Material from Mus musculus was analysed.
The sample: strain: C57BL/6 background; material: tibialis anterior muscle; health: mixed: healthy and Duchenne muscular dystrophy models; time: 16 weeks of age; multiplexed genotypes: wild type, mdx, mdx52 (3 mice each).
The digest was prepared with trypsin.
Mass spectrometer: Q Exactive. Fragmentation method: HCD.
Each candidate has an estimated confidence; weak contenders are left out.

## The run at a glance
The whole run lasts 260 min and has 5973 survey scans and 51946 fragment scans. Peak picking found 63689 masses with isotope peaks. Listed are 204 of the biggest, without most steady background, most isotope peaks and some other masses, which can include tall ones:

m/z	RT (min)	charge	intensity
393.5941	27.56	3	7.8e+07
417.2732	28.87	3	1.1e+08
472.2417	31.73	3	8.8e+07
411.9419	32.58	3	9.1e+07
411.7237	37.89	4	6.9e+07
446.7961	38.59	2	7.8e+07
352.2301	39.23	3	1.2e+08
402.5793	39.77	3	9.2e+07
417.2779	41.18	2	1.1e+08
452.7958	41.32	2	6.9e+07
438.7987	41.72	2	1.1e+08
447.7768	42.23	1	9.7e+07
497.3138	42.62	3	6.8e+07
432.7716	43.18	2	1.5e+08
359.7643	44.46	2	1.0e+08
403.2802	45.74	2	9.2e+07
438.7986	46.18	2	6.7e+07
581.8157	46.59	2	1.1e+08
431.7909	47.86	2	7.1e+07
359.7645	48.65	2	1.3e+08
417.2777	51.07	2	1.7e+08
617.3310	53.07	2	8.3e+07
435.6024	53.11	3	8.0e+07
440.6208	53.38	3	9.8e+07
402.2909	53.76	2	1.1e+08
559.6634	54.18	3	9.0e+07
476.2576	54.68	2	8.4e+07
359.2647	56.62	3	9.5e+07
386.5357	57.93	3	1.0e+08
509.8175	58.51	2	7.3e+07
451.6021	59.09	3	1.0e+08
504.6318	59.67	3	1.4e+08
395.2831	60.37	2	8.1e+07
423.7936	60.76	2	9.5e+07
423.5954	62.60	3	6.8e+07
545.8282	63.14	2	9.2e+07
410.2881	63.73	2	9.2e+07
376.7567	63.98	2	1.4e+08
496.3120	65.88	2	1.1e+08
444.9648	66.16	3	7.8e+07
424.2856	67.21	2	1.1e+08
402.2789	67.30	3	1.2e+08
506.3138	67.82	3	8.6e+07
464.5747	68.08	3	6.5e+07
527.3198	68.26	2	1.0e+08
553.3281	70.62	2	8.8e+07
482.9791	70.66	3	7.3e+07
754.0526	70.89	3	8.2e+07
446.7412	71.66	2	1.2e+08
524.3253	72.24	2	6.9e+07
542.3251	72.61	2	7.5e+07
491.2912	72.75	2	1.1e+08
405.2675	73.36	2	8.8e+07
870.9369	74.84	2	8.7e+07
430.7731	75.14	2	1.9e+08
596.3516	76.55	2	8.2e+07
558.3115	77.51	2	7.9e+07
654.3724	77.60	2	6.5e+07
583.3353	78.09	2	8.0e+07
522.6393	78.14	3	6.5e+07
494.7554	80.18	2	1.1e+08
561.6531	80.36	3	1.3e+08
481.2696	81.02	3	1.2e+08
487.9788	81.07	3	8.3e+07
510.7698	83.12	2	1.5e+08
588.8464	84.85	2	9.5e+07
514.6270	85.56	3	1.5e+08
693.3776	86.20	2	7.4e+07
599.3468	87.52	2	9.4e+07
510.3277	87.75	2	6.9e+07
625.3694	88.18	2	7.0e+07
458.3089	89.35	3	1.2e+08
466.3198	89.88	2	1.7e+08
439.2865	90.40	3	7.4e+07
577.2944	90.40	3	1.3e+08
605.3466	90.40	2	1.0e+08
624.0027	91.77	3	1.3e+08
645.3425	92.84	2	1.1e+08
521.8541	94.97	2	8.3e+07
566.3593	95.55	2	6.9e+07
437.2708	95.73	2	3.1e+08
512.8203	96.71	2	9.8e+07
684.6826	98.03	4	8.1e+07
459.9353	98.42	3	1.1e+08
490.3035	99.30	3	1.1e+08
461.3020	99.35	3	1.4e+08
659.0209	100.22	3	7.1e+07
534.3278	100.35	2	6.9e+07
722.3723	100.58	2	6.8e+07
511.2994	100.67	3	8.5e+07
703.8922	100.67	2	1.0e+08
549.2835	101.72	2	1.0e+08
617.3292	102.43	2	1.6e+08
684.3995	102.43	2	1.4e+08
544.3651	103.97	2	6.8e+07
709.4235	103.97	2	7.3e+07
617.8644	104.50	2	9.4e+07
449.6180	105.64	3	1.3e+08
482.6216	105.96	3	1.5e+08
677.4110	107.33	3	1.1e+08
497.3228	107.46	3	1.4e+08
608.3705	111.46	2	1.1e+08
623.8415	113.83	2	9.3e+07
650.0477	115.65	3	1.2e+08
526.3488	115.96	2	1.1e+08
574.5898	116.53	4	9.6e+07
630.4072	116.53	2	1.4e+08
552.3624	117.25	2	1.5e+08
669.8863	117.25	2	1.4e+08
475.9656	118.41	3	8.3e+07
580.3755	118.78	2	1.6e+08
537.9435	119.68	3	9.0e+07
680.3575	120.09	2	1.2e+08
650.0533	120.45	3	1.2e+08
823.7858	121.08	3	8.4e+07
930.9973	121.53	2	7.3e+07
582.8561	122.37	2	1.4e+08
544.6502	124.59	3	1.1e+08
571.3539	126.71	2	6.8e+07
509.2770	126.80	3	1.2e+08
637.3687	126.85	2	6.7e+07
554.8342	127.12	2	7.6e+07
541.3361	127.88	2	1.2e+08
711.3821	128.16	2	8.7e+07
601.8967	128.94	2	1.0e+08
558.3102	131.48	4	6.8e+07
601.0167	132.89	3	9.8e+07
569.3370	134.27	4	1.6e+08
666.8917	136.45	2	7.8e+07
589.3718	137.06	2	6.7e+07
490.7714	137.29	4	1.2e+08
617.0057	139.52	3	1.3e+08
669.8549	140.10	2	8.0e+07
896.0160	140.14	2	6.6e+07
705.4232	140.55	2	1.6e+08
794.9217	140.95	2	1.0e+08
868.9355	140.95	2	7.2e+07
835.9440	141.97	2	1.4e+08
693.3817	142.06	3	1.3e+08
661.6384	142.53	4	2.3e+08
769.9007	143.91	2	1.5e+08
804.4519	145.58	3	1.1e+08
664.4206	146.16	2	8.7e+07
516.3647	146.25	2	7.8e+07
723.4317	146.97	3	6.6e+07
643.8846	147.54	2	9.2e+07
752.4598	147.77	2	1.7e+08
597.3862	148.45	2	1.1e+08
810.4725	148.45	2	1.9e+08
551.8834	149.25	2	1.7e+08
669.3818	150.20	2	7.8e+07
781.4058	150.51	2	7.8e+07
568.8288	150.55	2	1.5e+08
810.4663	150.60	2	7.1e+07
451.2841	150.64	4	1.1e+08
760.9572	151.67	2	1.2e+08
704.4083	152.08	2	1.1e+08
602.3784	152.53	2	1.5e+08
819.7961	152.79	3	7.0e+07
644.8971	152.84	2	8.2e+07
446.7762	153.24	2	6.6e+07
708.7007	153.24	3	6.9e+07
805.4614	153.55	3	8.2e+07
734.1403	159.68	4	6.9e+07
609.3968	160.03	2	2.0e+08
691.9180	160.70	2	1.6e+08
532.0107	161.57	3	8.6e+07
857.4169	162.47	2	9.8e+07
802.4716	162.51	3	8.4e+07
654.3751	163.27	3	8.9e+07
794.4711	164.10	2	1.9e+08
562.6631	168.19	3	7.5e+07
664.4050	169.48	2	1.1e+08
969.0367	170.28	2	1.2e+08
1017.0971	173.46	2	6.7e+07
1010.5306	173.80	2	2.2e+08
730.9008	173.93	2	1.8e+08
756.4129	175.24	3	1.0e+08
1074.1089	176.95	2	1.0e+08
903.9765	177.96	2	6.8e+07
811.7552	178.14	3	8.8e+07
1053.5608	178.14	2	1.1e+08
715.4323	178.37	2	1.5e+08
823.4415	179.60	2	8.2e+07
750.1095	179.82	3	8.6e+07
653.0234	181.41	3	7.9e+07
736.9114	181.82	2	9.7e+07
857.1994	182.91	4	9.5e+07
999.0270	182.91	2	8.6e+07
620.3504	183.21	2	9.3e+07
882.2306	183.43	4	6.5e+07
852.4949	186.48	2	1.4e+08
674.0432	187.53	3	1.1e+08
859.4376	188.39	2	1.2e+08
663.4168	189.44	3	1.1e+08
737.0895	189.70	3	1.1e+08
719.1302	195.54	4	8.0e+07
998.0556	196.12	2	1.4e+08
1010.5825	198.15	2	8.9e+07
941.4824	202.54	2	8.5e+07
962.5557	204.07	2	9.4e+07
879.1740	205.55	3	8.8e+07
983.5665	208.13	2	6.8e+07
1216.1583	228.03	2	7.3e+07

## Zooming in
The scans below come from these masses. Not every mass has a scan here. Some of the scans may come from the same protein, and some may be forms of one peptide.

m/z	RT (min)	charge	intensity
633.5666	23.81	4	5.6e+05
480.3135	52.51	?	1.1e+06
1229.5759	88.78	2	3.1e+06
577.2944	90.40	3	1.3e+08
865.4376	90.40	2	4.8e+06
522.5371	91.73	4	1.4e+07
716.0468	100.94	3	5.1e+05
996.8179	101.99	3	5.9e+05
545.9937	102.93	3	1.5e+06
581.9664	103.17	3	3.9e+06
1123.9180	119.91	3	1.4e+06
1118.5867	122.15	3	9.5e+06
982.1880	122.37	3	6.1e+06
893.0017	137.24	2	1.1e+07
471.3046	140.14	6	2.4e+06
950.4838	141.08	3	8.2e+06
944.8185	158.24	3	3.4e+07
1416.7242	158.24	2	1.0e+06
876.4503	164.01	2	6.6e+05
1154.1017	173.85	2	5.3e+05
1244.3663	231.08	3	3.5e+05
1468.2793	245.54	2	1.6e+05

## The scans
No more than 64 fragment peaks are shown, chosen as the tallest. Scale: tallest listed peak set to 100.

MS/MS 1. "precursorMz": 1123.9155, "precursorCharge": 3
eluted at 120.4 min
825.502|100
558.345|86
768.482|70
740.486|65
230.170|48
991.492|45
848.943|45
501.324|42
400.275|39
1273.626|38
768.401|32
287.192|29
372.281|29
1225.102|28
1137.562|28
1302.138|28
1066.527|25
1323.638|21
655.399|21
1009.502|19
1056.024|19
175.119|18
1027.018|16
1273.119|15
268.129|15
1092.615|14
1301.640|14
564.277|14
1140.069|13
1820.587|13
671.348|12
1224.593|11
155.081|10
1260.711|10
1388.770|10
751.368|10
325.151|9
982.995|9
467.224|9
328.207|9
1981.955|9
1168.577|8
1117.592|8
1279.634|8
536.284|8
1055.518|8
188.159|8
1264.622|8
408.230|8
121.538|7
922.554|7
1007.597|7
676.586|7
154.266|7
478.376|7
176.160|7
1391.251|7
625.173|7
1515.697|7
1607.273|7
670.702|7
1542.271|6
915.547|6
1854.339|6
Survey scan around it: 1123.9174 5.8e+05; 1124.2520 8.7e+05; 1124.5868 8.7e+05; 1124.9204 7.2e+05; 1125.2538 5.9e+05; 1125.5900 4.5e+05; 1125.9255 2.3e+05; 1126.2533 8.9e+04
Explained peaks: none
Best match: unknown

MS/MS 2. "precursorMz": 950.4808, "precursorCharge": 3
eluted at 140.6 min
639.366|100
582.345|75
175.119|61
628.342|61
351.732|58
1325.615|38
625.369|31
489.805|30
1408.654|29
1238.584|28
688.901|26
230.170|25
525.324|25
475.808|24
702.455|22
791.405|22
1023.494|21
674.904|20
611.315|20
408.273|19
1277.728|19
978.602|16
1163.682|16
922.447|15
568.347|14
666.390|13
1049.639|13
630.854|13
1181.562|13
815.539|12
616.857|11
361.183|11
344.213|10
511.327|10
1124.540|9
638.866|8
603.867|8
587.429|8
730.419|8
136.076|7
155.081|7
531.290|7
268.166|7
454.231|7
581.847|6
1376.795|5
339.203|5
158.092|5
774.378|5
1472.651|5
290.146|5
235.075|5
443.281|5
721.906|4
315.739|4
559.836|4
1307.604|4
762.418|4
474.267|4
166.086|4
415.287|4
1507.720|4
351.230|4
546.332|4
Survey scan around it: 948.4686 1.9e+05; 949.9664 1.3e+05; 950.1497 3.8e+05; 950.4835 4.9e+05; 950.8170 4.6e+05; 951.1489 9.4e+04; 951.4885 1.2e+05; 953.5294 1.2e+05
Explained peaks:
* 136.076 = imm Y
* 155.081 = int PG
* 158.092 = y(1)-NH3
* 175.119 = y(1)
* 230.170 = cleaved tag
* 235.075 = int M(ox)S
* 268.166 = int PGI
* 290.146 = y(2)
* 339.203 = int PGIA
* 351.732 = b(2)++
* 361.183 = y(3)
* 408.273 = b(3)++
* 454.231 = int PGIAD
* 474.267 = y(4)
* 489.805 = b(4)++
* 525.324 = b(5)++
* 531.290 = y(5)
* 582.345 = b(6)++
* 587.429 = b(1)
* 611.315 = y(6)-NH3
* 628.342 = y(6)
* 630.854 = b(7)-NH3++
* 639.366 = b(7)++
* 688.901 = b(8)++
* 702.455 = b(2)
* 762.418 = b(9)++
* 774.378 = y(7)-NH3
* 791.405 = y(7)
* 815.539 = b(3)
* 922.447 = y(8)
* 978.602 = b(4)
* 1023.494 = y(9)
* 1049.639 = b(5)
* 1124.540 = y(10)
* 1163.682 = b(6)
* 1181.562 = y(11)
* 1238.584 = y(12)
* 1277.728 = b(7)
* 1307.604 = y(13)-H2O
* 1325.615 = y(13)
* 1376.795 = b(8)
* 1408.654 = y(14)-CH4SO
* 1472.651 = y(14)
* 1507.720 = y(15)-CH4SO
Best match: (tmt)-K(tmt)DLYANNVM(ox)SGGTTMYPGIADR at M+1 (90%)
From: Actin, alpha skeletal muscle (Acta1, P68134)

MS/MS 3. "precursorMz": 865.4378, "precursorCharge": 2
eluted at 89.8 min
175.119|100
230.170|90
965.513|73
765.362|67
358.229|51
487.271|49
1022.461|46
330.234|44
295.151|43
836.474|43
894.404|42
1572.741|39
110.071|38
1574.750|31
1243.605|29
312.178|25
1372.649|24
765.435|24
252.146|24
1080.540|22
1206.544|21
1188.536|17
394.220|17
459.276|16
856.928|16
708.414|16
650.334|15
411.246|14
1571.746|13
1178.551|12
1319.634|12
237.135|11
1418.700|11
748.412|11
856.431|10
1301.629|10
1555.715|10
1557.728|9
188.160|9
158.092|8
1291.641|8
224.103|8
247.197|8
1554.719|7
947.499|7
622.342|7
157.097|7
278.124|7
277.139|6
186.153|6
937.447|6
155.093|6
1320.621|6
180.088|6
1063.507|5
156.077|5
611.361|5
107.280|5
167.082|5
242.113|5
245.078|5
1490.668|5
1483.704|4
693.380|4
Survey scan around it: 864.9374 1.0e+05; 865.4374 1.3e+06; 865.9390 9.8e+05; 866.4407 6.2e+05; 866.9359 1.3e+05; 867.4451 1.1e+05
Explained peaks:
* 110.071 = imm H
* 158.092 = y(1)-NH3
* 175.119 = y(1)
* 224.103 = int GPS-H2O
* 230.170 = cleaved tag
* 237.135 = int VH
* 242.113 = int GPS
* 245.078 = int DE
* 295.151 = y(2)-NH3
* 312.178 = y(2)
* 330.234 = a(1)
* 358.229 = b(1)
* 394.220 = y(3)-NH3
* 411.246 = y(3)
* 459.276 = a(2)
* 487.271 = b(2)
* 611.361 = y(5)
* 622.342 = a(3)
* 650.334 = b(3)
* 708.414 = y(6)
* 748.412 = y(7)-NH3
* 765.362 = b(4)
* 765.435 = y(7)
* 836.474 = y(8)
* 856.431 = precursor-H2O++
* 856.928 = precursor-NH3++
* 894.404 = b(5)
* 947.499 = y(9)-H2O
* 965.513 = y(9)
* 1022.461 = b(7)
* 1063.507 = y(10)-NH3
* 1080.540 = y(10)
* 1178.551 = a(9)
* 1188.536 = b(9)-H2O
* 1206.544 = b(9)
* 1243.605 = y(11)
* 1291.641 = a(10)
* 1301.629 = b(10)-H2O
* 1319.634 = b(10)
* 1320.621 = b(10) iso1
* 1372.649 = y(12)
* 1418.700 = b(11)
Best match: (tmt)-QEYDEAGPSIVHR (99%)
From: Actin, alpha skeletal muscle (Acta1, P68134) (or a close relative)

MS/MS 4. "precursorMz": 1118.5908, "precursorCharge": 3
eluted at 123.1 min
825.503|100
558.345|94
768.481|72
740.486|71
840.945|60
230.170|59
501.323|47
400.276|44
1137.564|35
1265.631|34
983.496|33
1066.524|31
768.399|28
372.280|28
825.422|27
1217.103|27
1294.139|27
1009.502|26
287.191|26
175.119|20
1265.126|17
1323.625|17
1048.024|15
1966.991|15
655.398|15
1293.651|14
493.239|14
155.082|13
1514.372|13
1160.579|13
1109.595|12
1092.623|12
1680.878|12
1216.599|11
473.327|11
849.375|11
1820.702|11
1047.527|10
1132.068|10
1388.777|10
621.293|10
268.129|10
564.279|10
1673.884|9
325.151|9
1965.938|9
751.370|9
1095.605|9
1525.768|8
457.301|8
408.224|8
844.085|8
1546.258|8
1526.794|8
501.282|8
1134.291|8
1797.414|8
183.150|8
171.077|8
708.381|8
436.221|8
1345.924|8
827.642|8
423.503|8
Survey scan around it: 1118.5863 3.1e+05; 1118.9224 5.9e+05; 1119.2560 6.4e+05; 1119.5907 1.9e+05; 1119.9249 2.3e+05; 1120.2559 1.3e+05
Explained peaks:
* 155.082 = int GP
* 171.077 = int P(ox)G
* 175.119 = y(1)
* 230.170 = cleaved tag
* 268.129 = int GPP(ox)
* 287.191 = b(1)
* 325.151 = int GPP(ox)G
* 372.280 = a(2)
* 400.276 = b(2)
* 436.221 = int PP(ox)GPA
* 473.327 = a(3)
* 493.239 = int PP(ox)GPAG
* 501.282 = y(5)
* 501.323 = b(3)
* 558.345 = b(4)
* 655.398 = b(5)
* 740.486 = a(6)
* 751.370 = y(8)-NH3
* 768.399 = y(8)
* 768.481 = b(6)
* 825.422 = y(9)
* 825.503 = b(7)
* 840.945 = y(16)++
* 983.496 = y(19)++
* 1009.502 = y(11)
* 1047.527 = y(21)++
* 1048.024 = y(21)++ iso1
* 1066.524 = y(12)
* 1092.623 = b(10)
* 1137.564 = y(13)
* 1216.599 = y(25)++
* 1217.103 = y(25)++ iso1
* 1323.625 = y(15)
* 1388.777 = b(14)
* 1525.768 = y(32)-NH3++
* 1673.884 = b(17)
* 1680.878 = y(16)
Best match: (tmt)-GLTGPIGPP(ox)GPAGAP(ox)GDK(tmt)GEAGPSGPP(ox)GPTGAR (65%) / another sequence or form (35%)
From: Collagen alpha-1(I) chain (Col1a1, P11087), if the peptide is right

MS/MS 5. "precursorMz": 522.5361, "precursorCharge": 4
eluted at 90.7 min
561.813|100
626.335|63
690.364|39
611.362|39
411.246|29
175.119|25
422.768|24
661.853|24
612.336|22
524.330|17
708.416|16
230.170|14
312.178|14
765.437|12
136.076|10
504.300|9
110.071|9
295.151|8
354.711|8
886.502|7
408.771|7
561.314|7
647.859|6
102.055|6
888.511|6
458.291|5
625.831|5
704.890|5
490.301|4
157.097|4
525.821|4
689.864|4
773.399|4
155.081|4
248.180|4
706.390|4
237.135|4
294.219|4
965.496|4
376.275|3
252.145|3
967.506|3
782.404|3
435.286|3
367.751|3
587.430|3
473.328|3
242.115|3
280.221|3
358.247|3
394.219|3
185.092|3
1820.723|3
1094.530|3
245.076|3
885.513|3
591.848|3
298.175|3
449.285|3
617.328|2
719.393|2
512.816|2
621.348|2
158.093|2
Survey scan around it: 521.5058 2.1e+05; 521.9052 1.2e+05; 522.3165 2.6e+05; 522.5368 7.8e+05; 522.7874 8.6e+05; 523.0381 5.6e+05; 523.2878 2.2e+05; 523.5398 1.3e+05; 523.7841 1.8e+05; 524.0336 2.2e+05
Relative to scan 3, this peptide measures about 357.25 Da heavier. Shared peaks include scan 3's y(1), y(2), y(3), y(5), y(6) and y(7).
Explained peaks:
* 102.055 = imm E
* 110.071 = imm H
* 136.076 = imm Y
* 155.081 = int GP
* 157.097 = int PS-CO
* 158.093 = y(1)-NH3
* 175.119 = y(1)
* 185.092 = int PS
* 230.170 = cleaved tag
* 237.135 = int VH
* 242.115 = int GPS
* 245.076 = int DE
* 294.219 = b(1)++
* 295.151 = y(2)-NH3
* 298.175 = int PSI
* 312.178 = y(2)
* 354.711 = y(6)++
* 358.247 = b(2)++
* 394.219 = y(3)-NH3
* 411.246 = y(3)
* 422.768 = b(3)++
* 504.300 = b(4)++
* 524.330 = y(4)
* 561.813 = b(5)++
* 587.430 = b(1)
* 611.362 = y(5)
* 617.328 = b(6)-H2O++
* 626.335 = b(6)++
* 661.853 = b(7)++
* 690.364 = b(8)++
* 708.416 = y(6)
* 765.437 = y(7)
* 773.399 = b(10)-H2O++
* 782.404 = b(10)++
Best match: (tmt)-K(tmt)QEYDEAGPSIVHR (99%)
From: Actin, alpha skeletal muscle (Acta1, P68134) (or a close relative)

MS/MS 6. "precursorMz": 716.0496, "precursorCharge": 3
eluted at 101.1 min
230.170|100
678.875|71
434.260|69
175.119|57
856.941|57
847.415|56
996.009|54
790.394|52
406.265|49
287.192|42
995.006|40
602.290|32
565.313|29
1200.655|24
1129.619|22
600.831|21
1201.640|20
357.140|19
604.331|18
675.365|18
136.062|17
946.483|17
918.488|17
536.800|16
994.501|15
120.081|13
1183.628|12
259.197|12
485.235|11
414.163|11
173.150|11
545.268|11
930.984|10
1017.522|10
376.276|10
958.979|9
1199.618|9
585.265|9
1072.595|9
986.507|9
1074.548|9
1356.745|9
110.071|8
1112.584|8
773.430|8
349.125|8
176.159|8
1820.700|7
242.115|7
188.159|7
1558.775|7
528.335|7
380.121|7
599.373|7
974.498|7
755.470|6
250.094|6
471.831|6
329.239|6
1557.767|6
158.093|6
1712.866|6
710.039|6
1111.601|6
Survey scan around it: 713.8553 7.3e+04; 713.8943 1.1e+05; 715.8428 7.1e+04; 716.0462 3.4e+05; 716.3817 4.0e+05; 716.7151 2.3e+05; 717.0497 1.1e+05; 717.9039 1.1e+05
Explained peaks:
* 120.081 = imm F
* 158.093 = y(1)-NH3
* 175.119 = y(1)
* 230.170 = cleaved tag
* 242.115 = int P(ox)GA
* 259.197 = a(1)
* 287.192 = b(1)
* 357.140 = int P(ox)GAD
* 406.265 = a(2)
* 414.163 = int P(ox)GADG
* 434.260 = b(2)
* 528.335 = int GP(ox)K(tmt)
* 536.800 = y(8)++
* 545.268 = y(5)
* 565.313 = y(9)++
* 585.265 = y(6)-NH3
* 599.373 = int AGP(ox)K(tmt)
* 600.831 = y(10)++
* 602.290 = y(6)
* 604.331 = b(4)
* 675.365 = b(5)
* 678.875 = y(12)++
* 710.039 = precursor-H2O+++
* 790.394 = b(6)
* 847.415 = b(7)
* 856.941 = y(16)++
* 918.488 = a(8)
* 946.483 = b(8)
* 986.507 = b(17)++
* 1017.522 = b(9)
* 1072.595 = y(8)
* 1074.548 = b(10)
* 1111.601 = y(9)-H2O
* 1112.584 = y(9)-NH3
* 1129.619 = y(9)
* 1183.628 = y(10)-NH3
* 1200.655 = y(10)
* 1201.640 = y(10) iso1
* 1356.745 = y(12)
* 1712.866 = y(16)
Best match: (tmt)-GFP(ox)GADGVAGP(ox)K(tmt)GPSGER (75%) / another sequence or form (25%)
From: Collagen alpha-1(I) chain (Col1a1, P11087), if the peptide is right

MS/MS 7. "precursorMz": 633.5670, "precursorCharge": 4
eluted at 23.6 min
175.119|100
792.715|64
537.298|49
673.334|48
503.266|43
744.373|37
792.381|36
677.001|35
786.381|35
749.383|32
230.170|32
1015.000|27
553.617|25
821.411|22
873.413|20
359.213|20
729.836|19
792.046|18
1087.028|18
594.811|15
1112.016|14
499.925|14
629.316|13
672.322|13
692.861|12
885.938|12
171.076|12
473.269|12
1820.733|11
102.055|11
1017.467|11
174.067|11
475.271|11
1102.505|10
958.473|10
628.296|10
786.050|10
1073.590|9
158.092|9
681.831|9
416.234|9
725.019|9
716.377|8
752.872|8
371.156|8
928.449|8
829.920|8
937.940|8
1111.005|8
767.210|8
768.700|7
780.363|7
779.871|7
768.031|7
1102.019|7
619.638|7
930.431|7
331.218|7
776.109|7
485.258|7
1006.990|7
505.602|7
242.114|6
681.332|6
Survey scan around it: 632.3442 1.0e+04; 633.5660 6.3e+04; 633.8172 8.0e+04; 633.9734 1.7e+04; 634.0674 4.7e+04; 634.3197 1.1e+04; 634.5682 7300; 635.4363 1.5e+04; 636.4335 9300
Explained peaks:
* 102.055 = imm E
* 158.092 = y(1)-NH3
* 171.076 = int P(ox)G
* 175.119 = y(1)
* 230.170 = cleaved tag
* 242.114 = int P(ox)GA
* 331.218 = a(1)
* 359.213 = b(1)
* 371.156 = int P(ox)GAE
* 416.234 = b(2)
* 473.269 = y(7)++
* 475.271 = a(3)
* 485.258 = b(3)-H2O
* 503.266 = b(3)
* 505.602 = y(13)+++
* 537.298 = y(9)++
* 553.617 = y(15)+++
* 594.811 = y(10)++
* 629.316 = precursor-NH3++++
* 672.322 = b(12)++
* 673.334 = b(5)
* 677.001 = y(19)+++
* 692.861 = y(12)-NH3++
* 716.377 = a(6)
* 725.019 = y(21)+++
* 729.836 = b(13)++
* 744.373 = b(6)
* 749.383 = y(13)-NH3++
* 786.381 = b(21)+++
* 821.411 = y(15)-NH3++
* 829.920 = y(15)++
* 873.413 = b(7)
* 885.938 = y(16)-NH3++
* 930.431 = b(8)
* 958.473 = y(18)++
* 1015.000 = y(19)++
* 1017.467 = b(9)
* 1073.590 = y(9)
* 1087.028 = y(21)++
Best match: (tmt)-EGSP(ox)GAEGSP(ox)GRDGAP(ox)GAK(tmt)GDR (75%) / another sequence or form (25%)
From: Collagen alpha-1(I) chain (Col1a1, P11087), if the peptide is right

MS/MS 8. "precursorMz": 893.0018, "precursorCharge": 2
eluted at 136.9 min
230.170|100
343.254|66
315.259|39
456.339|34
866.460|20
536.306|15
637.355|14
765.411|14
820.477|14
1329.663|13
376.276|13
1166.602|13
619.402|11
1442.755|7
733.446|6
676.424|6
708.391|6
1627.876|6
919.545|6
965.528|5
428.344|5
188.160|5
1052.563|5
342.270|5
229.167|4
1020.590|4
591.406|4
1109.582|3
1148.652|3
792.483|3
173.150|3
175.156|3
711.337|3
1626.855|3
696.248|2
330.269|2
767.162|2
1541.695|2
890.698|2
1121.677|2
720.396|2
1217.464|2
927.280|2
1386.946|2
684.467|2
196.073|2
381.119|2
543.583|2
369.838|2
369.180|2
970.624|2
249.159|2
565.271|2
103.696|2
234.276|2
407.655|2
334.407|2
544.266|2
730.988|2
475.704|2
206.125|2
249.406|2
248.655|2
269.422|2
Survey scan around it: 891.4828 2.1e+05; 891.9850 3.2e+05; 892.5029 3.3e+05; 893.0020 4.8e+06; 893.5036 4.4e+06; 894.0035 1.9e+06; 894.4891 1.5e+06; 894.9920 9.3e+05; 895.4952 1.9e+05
Explained peaks:
* 230.170 = cleaved tag
* 315.259 = a(1)
* 343.254 = b(1)
* 376.276 = y(1)
* 428.344 = a(2)
* 456.339 = b(2)
* 536.306 = y(2)
* 591.406 = a(3)
* 619.402 = b(3)
* 637.355 = y(3)
* 676.424 = b(4)
* 708.391 = y(4)
* 733.446 = b(5)
* 765.411 = y(5)
* 792.483 = a(6)
* 820.477 = b(6)
* 866.460 = y(6)
* 919.545 = b(7)
* 965.528 = y(7)
* 1020.590 = b(8)
* 1052.563 = y(8)
* 1109.582 = y(9)
* 1148.652 = b(10)
* 1166.602 = y(10)
* 1329.663 = y(11)
* 1442.755 = y(12)
Best match: (tmt)-IIYGGSVTGATC(cam)K(tmt) (99%)
From: Triosephosphate isomerase (Tpi1, P17751)

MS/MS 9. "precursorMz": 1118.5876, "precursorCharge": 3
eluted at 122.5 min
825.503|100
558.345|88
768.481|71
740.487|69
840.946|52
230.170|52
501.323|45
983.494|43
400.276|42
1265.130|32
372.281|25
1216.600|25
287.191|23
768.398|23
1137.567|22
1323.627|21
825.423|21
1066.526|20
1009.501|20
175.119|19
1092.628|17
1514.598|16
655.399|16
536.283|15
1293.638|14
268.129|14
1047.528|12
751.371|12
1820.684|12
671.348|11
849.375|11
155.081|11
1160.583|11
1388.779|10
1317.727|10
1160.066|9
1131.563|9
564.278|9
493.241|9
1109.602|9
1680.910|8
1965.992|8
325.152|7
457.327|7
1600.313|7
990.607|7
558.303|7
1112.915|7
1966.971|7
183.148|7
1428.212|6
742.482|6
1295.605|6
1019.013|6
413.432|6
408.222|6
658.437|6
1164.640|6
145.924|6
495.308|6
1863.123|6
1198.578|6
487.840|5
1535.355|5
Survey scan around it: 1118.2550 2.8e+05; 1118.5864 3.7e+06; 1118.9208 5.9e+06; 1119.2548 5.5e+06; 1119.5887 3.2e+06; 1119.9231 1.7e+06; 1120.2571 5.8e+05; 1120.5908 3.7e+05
Explained peaks:
* 155.081 = int GP
* 175.119 = y(1)
* 230.170 = cleaved tag
* 268.129 = int GPP(ox)
* 287.191 = b(1)
* 325.152 = int GPP(ox)G
* 372.281 = a(2)
* 400.276 = b(2)
* 493.241 = int PP(ox)GPAG
* 501.323 = b(3)
* 558.303 = y(6)
* 558.345 = b(4)
* 655.399 = b(5)
* 671.348 = y(7)
* 740.487 = a(6)
* 751.371 = y(8)-NH3
* 768.398 = y(8)
* 768.481 = b(6)
* 825.423 = y(9)
* 825.503 = b(7)
* 840.946 = y(16)++
* 983.494 = y(19)++
* 1009.501 = y(11)
* 1019.013 = y(20)++
* 1047.528 = y(21)++
* 1066.526 = y(12)
* 1092.628 = b(10)
* 1112.915 = precursor-NH3+++
* 1131.563 = y(23)++
* 1137.567 = y(13)
* 1160.066 = y(24)++
* 1160.583 = y(24)++ iso1
* 1216.600 = y(25)++
* 1317.727 = b(13)
* 1323.627 = y(15)
* 1388.779 = b(14)
* 1965.992 = y(19)
* 1966.971 = y(19) iso1
Best match: (tmt)-GLTGPIGPP(ox)GPAGAP(ox)GDK(tmt)GEAGPSGPP(ox)GPTGAR (70%) / another sequence or form (30%)
From: Collagen alpha-1(I) chain (Col1a1, P11087), if the peptide is right

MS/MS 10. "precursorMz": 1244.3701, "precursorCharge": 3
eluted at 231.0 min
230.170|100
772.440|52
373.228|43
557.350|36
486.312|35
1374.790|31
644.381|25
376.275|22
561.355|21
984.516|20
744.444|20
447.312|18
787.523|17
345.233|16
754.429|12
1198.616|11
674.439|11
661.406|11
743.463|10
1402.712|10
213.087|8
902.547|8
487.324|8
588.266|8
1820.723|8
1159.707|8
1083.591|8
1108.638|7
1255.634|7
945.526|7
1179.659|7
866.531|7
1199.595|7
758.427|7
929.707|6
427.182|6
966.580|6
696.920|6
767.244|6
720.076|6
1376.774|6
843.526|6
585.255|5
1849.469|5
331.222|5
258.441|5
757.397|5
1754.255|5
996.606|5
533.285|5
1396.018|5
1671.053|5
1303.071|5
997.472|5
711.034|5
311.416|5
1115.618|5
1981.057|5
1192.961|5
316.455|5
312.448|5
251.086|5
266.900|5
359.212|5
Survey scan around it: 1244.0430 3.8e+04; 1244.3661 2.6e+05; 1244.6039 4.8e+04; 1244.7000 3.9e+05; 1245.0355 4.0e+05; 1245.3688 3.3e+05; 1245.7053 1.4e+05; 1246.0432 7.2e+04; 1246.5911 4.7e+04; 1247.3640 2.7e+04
Explained peaks:
* 213.087 = int PD
* 230.170 = cleaved tag
* 345.233 = a(1)
* 373.228 = b(1)
* 376.275 = y(1)
* 427.182 = int PDVD
* 447.312 = y(2)
* 486.312 = b(2)
* 487.324 = b(2) iso1
* 557.350 = b(3)
* 561.355 = y(3)
* 588.266 = int PEFVD
* 644.381 = b(4)
* 674.439 = y(4)
* 744.444 = a(5)
* 754.429 = b(5)-H2O
* 772.440 = b(5)
* 787.523 = y(5)
* 866.531 = y(11)++
* 902.547 = y(6)
* 966.580 = y(13)++
* 984.516 = b(7)
* 1083.591 = b(8)
* 1198.616 = b(9)
* 1255.634 = b(10)
* 1374.790 = y(10)
* 1402.712 = b(11)
Best match: (tmt)-E(me)LASQPDVDGFLVGGASLK(tmt)PEFVDIINAK(tmt) (90%)
From: Triosephosphate isomerase (Tpi1, P17751)

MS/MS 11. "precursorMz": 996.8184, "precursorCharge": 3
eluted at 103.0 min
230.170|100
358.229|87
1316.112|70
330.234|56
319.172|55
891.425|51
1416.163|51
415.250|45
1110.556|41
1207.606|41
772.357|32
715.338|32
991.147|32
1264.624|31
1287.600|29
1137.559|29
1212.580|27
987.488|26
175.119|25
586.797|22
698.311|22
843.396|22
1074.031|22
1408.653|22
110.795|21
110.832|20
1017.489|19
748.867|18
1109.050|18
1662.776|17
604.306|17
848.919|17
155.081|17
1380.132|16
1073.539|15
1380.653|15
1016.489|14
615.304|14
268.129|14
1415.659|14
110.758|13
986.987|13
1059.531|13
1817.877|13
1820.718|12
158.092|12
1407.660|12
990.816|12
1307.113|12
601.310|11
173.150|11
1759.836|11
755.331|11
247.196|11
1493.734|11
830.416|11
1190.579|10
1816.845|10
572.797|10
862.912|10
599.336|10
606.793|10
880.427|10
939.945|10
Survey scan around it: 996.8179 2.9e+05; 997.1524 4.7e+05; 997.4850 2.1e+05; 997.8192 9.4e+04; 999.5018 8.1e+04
Explained peaks:
* 155.081 = int GP
* 158.092 = y(1)-NH3
* 175.119 = y(1)
* 230.170 = cleaved tag
* 268.129 = int GPP(ox)
* 319.172 = y(3)
* 330.234 = a(1)
* 358.229 = b(1)
* 415.250 = b(2)
* 586.797 = b(10)++
* 599.336 = b(4)
* 604.306 = y(13)++
* 606.793 = b(11)-NH3++
* 615.304 = b(11)++
* 715.338 = y(7)
* 748.867 = b(14)++
* 755.331 = y(8)-NH3
* 772.357 = y(8)
* 830.416 = b(7)
* 843.396 = y(9)
* 862.912 = b(16)++
* 880.427 = y(19)++
* 891.425 = b(17)++
* 939.945 = b(18)++
* 986.987 = y(21)++
* 987.488 = y(21)++ iso1
* 990.816 = precursor-H2O+++
* 991.147 = precursor-NH3+++
* 1016.489 = b(9)
* 1073.539 = b(21)++
* 1074.031 = b(21)++ iso1
* 1109.050 = b(22)++
* 1110.556 = y(12)
* 1137.559 = b(23)++
* 1190.579 = y(13)-NH3
* 1207.606 = y(13)
* 1212.580 = b(11)-NH3
* 1264.624 = y(14)
* 1287.600 = y(28)++
* 1307.113 = y(29)-H2O++
* 1316.112 = y(29)++
* 1407.660 = b(29)++
* 1662.776 = y(18)
* 1759.836 = y(19)
* 1816.845 = y(20)
* 1817.877 = y(20) iso1
Best match: (tmt)-QGPSGSSGERGPP(ox)GPMGPPGLAGPP(ox)GESGR (65%) / another sequence or form (35%)
From: Collagen alpha-1(I) chain (Col1a1, P11087), if the peptide is right

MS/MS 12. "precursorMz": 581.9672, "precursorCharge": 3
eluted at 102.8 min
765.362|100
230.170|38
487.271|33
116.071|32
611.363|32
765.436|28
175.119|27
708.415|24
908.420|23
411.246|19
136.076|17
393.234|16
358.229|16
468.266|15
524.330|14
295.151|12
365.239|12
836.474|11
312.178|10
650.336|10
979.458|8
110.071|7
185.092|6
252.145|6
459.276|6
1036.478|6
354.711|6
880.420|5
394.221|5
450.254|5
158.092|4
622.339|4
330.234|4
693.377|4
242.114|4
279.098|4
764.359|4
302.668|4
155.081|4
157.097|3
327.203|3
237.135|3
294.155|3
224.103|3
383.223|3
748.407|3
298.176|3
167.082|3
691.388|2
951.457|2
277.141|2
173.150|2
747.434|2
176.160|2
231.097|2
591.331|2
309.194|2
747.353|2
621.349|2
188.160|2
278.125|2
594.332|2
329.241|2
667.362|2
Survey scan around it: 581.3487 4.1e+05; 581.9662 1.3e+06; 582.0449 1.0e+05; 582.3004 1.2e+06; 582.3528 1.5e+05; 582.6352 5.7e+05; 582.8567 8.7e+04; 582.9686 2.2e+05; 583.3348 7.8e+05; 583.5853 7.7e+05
Relative to scan 3, the neutral mass is about 14.02 Da heavier. The peaks in common include scan 3's b(4), y(1), y(2), y(3), y(5), y(6), y(7) and y(8). Shifted by that mass: scan 3's b(5) to 908.420, b(7) to 1036.478.
Explained peaks:
* 110.071 = imm H
* 136.076 = imm Y
* 155.081 = int GP
* 157.097 = int PS-CO
* 158.092 = y(1)-NH3
* 167.082 = int PS-H2O
* 175.119 = y(1)
* 185.092 = int PS
* 224.103 = int GPS-H2O
* 230.170 = cleaved tag
* 237.135 = int VH
* 242.114 = int GPS
* 279.098 = int YD
* 295.151 = y(2)-NH3
* 298.176 = int PSI
* 312.178 = y(2)
* 330.234 = a(1)
* 354.711 = y(6)++
* 358.229 = b(1)
* 383.223 = y(7)++
* 393.234 = y(3)-H2O
* 394.221 = y(3)-NH3
* 411.246 = y(3)
* 459.276 = a(2)
* 487.271 = b(2)
* 524.330 = y(4)
* 594.332 = y(5)-NH3
* 611.363 = y(5)
* 622.339 = a(3)
* 650.336 = b(3)
* 691.388 = y(6)-NH3
* 708.415 = y(6)
* 747.353 = b(4)-H2O
* 748.407 = y(7)-NH3
* 765.362 = b(4)
* 765.436 = y(7)
* 836.474 = y(8)
* 880.420 = a(5)
* 908.420 = b(5)
* 951.457 = a(6)
* 979.458 = b(6)
* 1036.478 = b(7)
Best match: (tmt)-QEYDE(me)AGPSIVHR (90%)
From: Actin, alpha skeletal muscle (Acta1, P68134) (or a close relative)

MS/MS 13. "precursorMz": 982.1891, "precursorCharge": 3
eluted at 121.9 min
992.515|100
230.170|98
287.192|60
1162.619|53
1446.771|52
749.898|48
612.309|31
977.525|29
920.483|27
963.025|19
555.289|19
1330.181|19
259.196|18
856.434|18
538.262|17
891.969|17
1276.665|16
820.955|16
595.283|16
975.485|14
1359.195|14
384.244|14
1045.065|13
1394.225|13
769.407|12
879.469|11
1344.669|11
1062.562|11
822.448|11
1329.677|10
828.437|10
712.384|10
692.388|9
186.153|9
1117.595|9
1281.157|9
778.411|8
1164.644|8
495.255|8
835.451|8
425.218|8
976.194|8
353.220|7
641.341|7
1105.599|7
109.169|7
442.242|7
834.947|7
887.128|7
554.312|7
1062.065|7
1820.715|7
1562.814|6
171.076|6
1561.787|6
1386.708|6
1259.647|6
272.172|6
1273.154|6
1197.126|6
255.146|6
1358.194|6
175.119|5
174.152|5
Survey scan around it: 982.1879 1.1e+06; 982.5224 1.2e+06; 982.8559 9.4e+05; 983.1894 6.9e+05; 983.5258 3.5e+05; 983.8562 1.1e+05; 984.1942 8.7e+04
Explained peaks:
* 171.076 = int P(ox)G
* 175.119 = y(1)
* 230.170 = cleaved tag
* 255.146 = y(2)-NH3
* 259.196 = a(1)
* 272.172 = y(2)
* 287.192 = b(1)
* 384.244 = b(2)
* 425.218 = y(4)-NH3
* 442.242 = y(4)
* 538.262 = y(5)-NH3
* 554.312 = b(4)
* 555.289 = y(5)
* 595.283 = y(6)-NH3
* 612.309 = y(6)
* 641.341 = b(5)
* 692.388 = b(11)++
* 712.384 = b(6)
* 749.898 = b(12)++
* 769.407 = b(7)
* 778.411 = b(13)++
* 822.448 = y(8)
* 828.437 = a(8)
* 834.947 = b(14)++
* 835.451 = b(14)++ iso1
* 856.434 = b(8)
* 879.469 = y(9)
* 891.969 = b(15)++
* 920.483 = b(16)++
* 975.485 = y(10)-NH3
* 976.194 = precursor-H2O+++
* 992.515 = y(10)
* 1045.065 = y(19)++
* 1062.065 = b(19)++
* 1062.562 = b(19)++ iso1
* 1105.599 = y(11)
* 1162.619 = y(12)
* 1259.647 = y(13)-NH3
* 1276.665 = y(13)
* 1281.157 = y(25)++
* 1329.677 = y(26)++
* 1330.181 = y(26)++ iso1
* 1446.771 = y(15)
* 1561.787 = y(16)
* 1562.814 = y(16) iso1
Best match: (tmt)-GPP(ox)GSAGSP(ox)GK(tmt)DGLNGLP(ox)GPIGP(ox)P(ox)GPR (75%) / another sequence or form (25%)
From: Collagen alpha-1(I) chain (Col1a1, P11087), if the peptide is right

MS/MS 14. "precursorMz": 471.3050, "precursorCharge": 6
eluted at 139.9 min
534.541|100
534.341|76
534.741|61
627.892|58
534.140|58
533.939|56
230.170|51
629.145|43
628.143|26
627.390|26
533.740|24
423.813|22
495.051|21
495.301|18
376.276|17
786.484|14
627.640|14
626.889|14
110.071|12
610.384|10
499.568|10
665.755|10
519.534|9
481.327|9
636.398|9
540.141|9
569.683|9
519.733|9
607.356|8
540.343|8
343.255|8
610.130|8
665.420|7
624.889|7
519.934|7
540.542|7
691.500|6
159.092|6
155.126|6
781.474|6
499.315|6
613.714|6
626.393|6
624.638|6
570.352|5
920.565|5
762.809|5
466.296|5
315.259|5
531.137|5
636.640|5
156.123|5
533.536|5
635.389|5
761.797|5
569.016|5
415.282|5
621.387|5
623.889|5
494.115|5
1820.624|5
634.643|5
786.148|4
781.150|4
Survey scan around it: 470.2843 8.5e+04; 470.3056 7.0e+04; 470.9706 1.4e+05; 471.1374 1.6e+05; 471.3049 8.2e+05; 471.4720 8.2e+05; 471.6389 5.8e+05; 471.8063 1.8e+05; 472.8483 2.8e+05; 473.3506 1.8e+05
Explained peaks: none
Best match: no confident match

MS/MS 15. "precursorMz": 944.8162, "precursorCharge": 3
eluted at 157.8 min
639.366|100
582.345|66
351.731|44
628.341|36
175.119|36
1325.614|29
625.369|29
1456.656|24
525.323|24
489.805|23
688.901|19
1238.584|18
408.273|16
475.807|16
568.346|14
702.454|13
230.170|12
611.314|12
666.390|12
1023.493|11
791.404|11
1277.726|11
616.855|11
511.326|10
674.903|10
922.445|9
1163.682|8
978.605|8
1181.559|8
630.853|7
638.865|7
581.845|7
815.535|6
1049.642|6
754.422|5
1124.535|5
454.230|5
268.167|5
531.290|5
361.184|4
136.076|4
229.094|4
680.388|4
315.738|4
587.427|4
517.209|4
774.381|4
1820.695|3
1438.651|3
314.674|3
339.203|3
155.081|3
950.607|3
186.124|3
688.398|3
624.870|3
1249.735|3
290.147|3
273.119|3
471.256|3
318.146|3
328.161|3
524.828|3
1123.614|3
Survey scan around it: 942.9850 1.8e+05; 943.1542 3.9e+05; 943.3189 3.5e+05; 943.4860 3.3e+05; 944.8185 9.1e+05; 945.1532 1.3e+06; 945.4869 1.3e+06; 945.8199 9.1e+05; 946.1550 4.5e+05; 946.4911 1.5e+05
Explained peaks:
* 136.076 = imm Y
* 155.081 = int PG
* 175.119 = y(1)
* 229.094 = int NN
* 230.170 = cleaved tag
* 268.167 = int PGI
* 273.119 = y(2)-NH3
* 290.147 = y(2)
* 314.674 = y(6)++
* 318.146 = int VMS
* 328.161 = int NNV
* 339.203 = int PGIA
* 351.731 = b(2)++
* 361.184 = y(3)
* 408.273 = b(3)++
* 454.230 = int PGIAD
* 489.805 = b(4)++
* 525.323 = b(5)++
* 531.290 = y(5)
* 582.345 = b(6)++
* 587.427 = b(1)
* 611.314 = y(6)-NH3
* 628.341 = y(6)
* 630.853 = b(7)-NH3++
* 639.366 = b(7)++
* 680.388 = b(8)-NH3++
* 688.901 = b(8)++
* 702.454 = b(2)
* 754.422 = b(9)++
* 774.381 = y(7)-NH3
* 791.404 = y(7)
* 815.535 = b(3)
* 922.445 = y(8)
* 950.607 = a(4)
* 978.605 = b(4)
* 1023.493 = y(9)
* 1049.642 = b(5)
* 1124.535 = y(10)
* 1163.682 = b(6)
* 1181.559 = y(11)
* 1238.584 = y(12)
* 1249.735 = a(7)
* 1277.726 = b(7)
* 1325.614 = y(13)
* 1438.651 = y(14)-H2O
* 1456.656 = y(14)
Best match: (tmt)-K(tmt)DLYANNVMSGGTTMYPGIADR (99%)
From: Actin, alpha skeletal muscle (Acta1, P68134)

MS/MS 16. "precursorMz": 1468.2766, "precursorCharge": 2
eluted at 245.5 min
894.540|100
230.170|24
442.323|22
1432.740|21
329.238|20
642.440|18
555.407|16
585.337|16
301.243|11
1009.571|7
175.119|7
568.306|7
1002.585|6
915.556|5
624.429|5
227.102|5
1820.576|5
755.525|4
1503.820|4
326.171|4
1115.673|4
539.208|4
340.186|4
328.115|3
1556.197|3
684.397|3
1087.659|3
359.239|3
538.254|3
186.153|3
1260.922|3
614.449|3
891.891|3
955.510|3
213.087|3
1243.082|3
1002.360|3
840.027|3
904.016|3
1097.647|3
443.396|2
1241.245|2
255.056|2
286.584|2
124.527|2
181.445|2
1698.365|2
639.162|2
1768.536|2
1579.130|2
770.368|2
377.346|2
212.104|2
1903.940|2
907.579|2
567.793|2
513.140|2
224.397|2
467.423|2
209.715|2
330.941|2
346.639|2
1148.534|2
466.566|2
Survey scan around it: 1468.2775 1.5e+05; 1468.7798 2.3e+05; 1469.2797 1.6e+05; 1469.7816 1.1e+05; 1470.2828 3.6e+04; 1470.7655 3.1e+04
Explained peaks:
* 175.119 = y(1)
* 212.104 = int PN
* 213.087 = int DP
* 227.102 = int PE
* 230.170 = cleaved tag
* 301.243 = a(1)
* 326.171 = int DPL
* 328.115 = int PDD
* 329.238 = b(1)
* 340.186 = int PEI
* 359.239 = y(3)
* 442.323 = b(2)
* 538.254 = int PDDPL
* 539.208 = int PNPDD
* 555.407 = b(3)
* 568.306 = y(5)-NH3
* 585.337 = y(5)
* 614.449 = a(4)
* 624.429 = b(4)-H2O
* 642.440 = b(4)
* 684.397 = y(6)
* 755.525 = b(5)
* 894.540 = y(8)
* 915.556 = b(6)
* 1002.585 = b(7)
* 1009.571 = y(9)
* 1097.647 = b(8)-H2O
* 1115.673 = b(8)
* 1432.740 = y(13)
* 1503.820 = b(11)
Best match: (tmt)-VLLSIC(cam)SLLC(cam)DPNPDDPLVPEIAR (99%)
From: Ubiquitin-conjugating enzyme E2 D2 (Ube2d2, P62838) (or a close relative)

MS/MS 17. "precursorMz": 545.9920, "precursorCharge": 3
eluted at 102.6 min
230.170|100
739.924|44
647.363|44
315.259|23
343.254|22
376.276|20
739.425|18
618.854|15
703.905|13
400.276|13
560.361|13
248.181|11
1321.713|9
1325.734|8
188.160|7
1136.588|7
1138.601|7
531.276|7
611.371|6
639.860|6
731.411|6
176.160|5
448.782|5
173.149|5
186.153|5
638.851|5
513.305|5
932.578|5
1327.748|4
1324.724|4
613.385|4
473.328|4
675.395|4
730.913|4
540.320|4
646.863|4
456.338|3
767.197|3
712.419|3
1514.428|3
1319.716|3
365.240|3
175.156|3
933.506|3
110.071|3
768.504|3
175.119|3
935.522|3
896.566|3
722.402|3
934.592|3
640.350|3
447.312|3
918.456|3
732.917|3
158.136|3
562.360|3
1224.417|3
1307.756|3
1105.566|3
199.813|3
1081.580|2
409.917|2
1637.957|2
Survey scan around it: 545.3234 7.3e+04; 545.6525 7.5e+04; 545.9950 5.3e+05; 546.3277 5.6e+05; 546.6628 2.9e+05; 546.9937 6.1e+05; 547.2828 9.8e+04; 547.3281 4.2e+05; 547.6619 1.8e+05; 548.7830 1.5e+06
Explained peaks:
* 175.119 = y(1)
* 230.170 = cleaved tag
* 315.259 = a(1)
* 343.254 = b(1)
* 448.782 = b(7)++
* 540.320 = precursor-NH3+++
* 638.851 = y(11)-NH3++
* 647.363 = y(11)++
* 896.566 = b(7)
Best match: (tmt)-LAAAPSRYRFVR (65%) / (tmt)-LLC(cam)HRGRPLQR at M+1 (15%) / another sequence or form (20%)
From: A-type voltage-gated potassium channel KCND2 (Kcnd2, Q9Z0V2), if the peptide is right

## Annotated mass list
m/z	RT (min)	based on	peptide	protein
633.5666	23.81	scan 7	(tmt)-EGSP(ox)GAEGSP(ox)GRDGAP(ox)GAK(tmt)GDR (uncertain)	Col1a1, if the peptide is right
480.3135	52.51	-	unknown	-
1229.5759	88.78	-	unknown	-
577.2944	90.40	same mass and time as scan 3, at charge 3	(tmt)-QEYDEAGPSIVHR	Acta1 (or a close relative)
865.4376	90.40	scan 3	(tmt)-QEYDEAGPSIVHR	Acta1 (or a close relative)
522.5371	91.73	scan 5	(tmt)-K(tmt)QEYDEAGPSIVHR	Acta1 (or a close relative)
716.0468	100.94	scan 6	(tmt)-GFP(ox)GADGVAGP(ox)K(tmt)GPSGER (uncertain)	Col1a1, if the peptide is right
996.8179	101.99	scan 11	(tmt)-QGPSGSSGERGPP(ox)GPMGPPGLAGPP(ox)GESGR (uncertain)	Col1a1, if the peptide is right
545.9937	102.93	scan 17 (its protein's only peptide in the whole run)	(tmt)-LAAAPSRYRFVR (uncertain)	Kcnd2, if the peptide is right (rests on one peptide)
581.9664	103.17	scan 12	(tmt)-QEYDE(me)AGPSIVHR	Acta1 (or a close relative)
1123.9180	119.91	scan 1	unknown	-
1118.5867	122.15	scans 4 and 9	(tmt)-GLTGPIGPP(ox)GPAGAP(ox)GDK(tmt)GEAGPSGPP(ox)GPTGAR (uncertain)	Col1a1, if the peptide is right
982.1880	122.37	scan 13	(tmt)-GPP(ox)GSAGSP(ox)GK(tmt)DGLNGLP(ox)GPIGP(ox)P(ox)GPR (uncertain)	Col1a1, if the peptide is right
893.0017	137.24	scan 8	(tmt)-IIYGGSVTGATC(cam)K(tmt)	Tpi1
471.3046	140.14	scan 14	unknown	-
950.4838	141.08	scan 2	(tmt)-K(tmt)DLYANNVM(ox)SGGTTMYPGIADR at M+1	Acta1
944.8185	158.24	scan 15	(tmt)-K(tmt)DLYANNVMSGGTTMYPGIADR	Acta1
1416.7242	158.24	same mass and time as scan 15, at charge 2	(tmt)-K(tmt)DLYANNVMSGGTTMYPGIADR	Acta1
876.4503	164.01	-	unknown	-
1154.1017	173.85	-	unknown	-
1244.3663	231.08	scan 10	(tmt)-E(me)LASQPDVDGFLVGGASLK(tmt)PEFVDIINAK(tmt)	Tpi1
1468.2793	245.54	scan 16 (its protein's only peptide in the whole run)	(tmt)-VLLSIC(cam)SLLC(cam)DPNPDDPLVPEIAR	Ube2d2 (or a close relative) (rests on one peptide)

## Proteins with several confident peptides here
- Scans 2, 3, 5, 12 and 15: 3 peptides of Actin, alpha skeletal muscle (Acta1, P68134). These scans cover residues 293-314 and 361-374 of its 377 residues. 2 of the peptides could also come from a close relative.
- Scans 8 and 10: 2 peptides of Triosephosphate isomerase (Tpi1, P17751). These scans cover residues 207-248 of its 249 residues.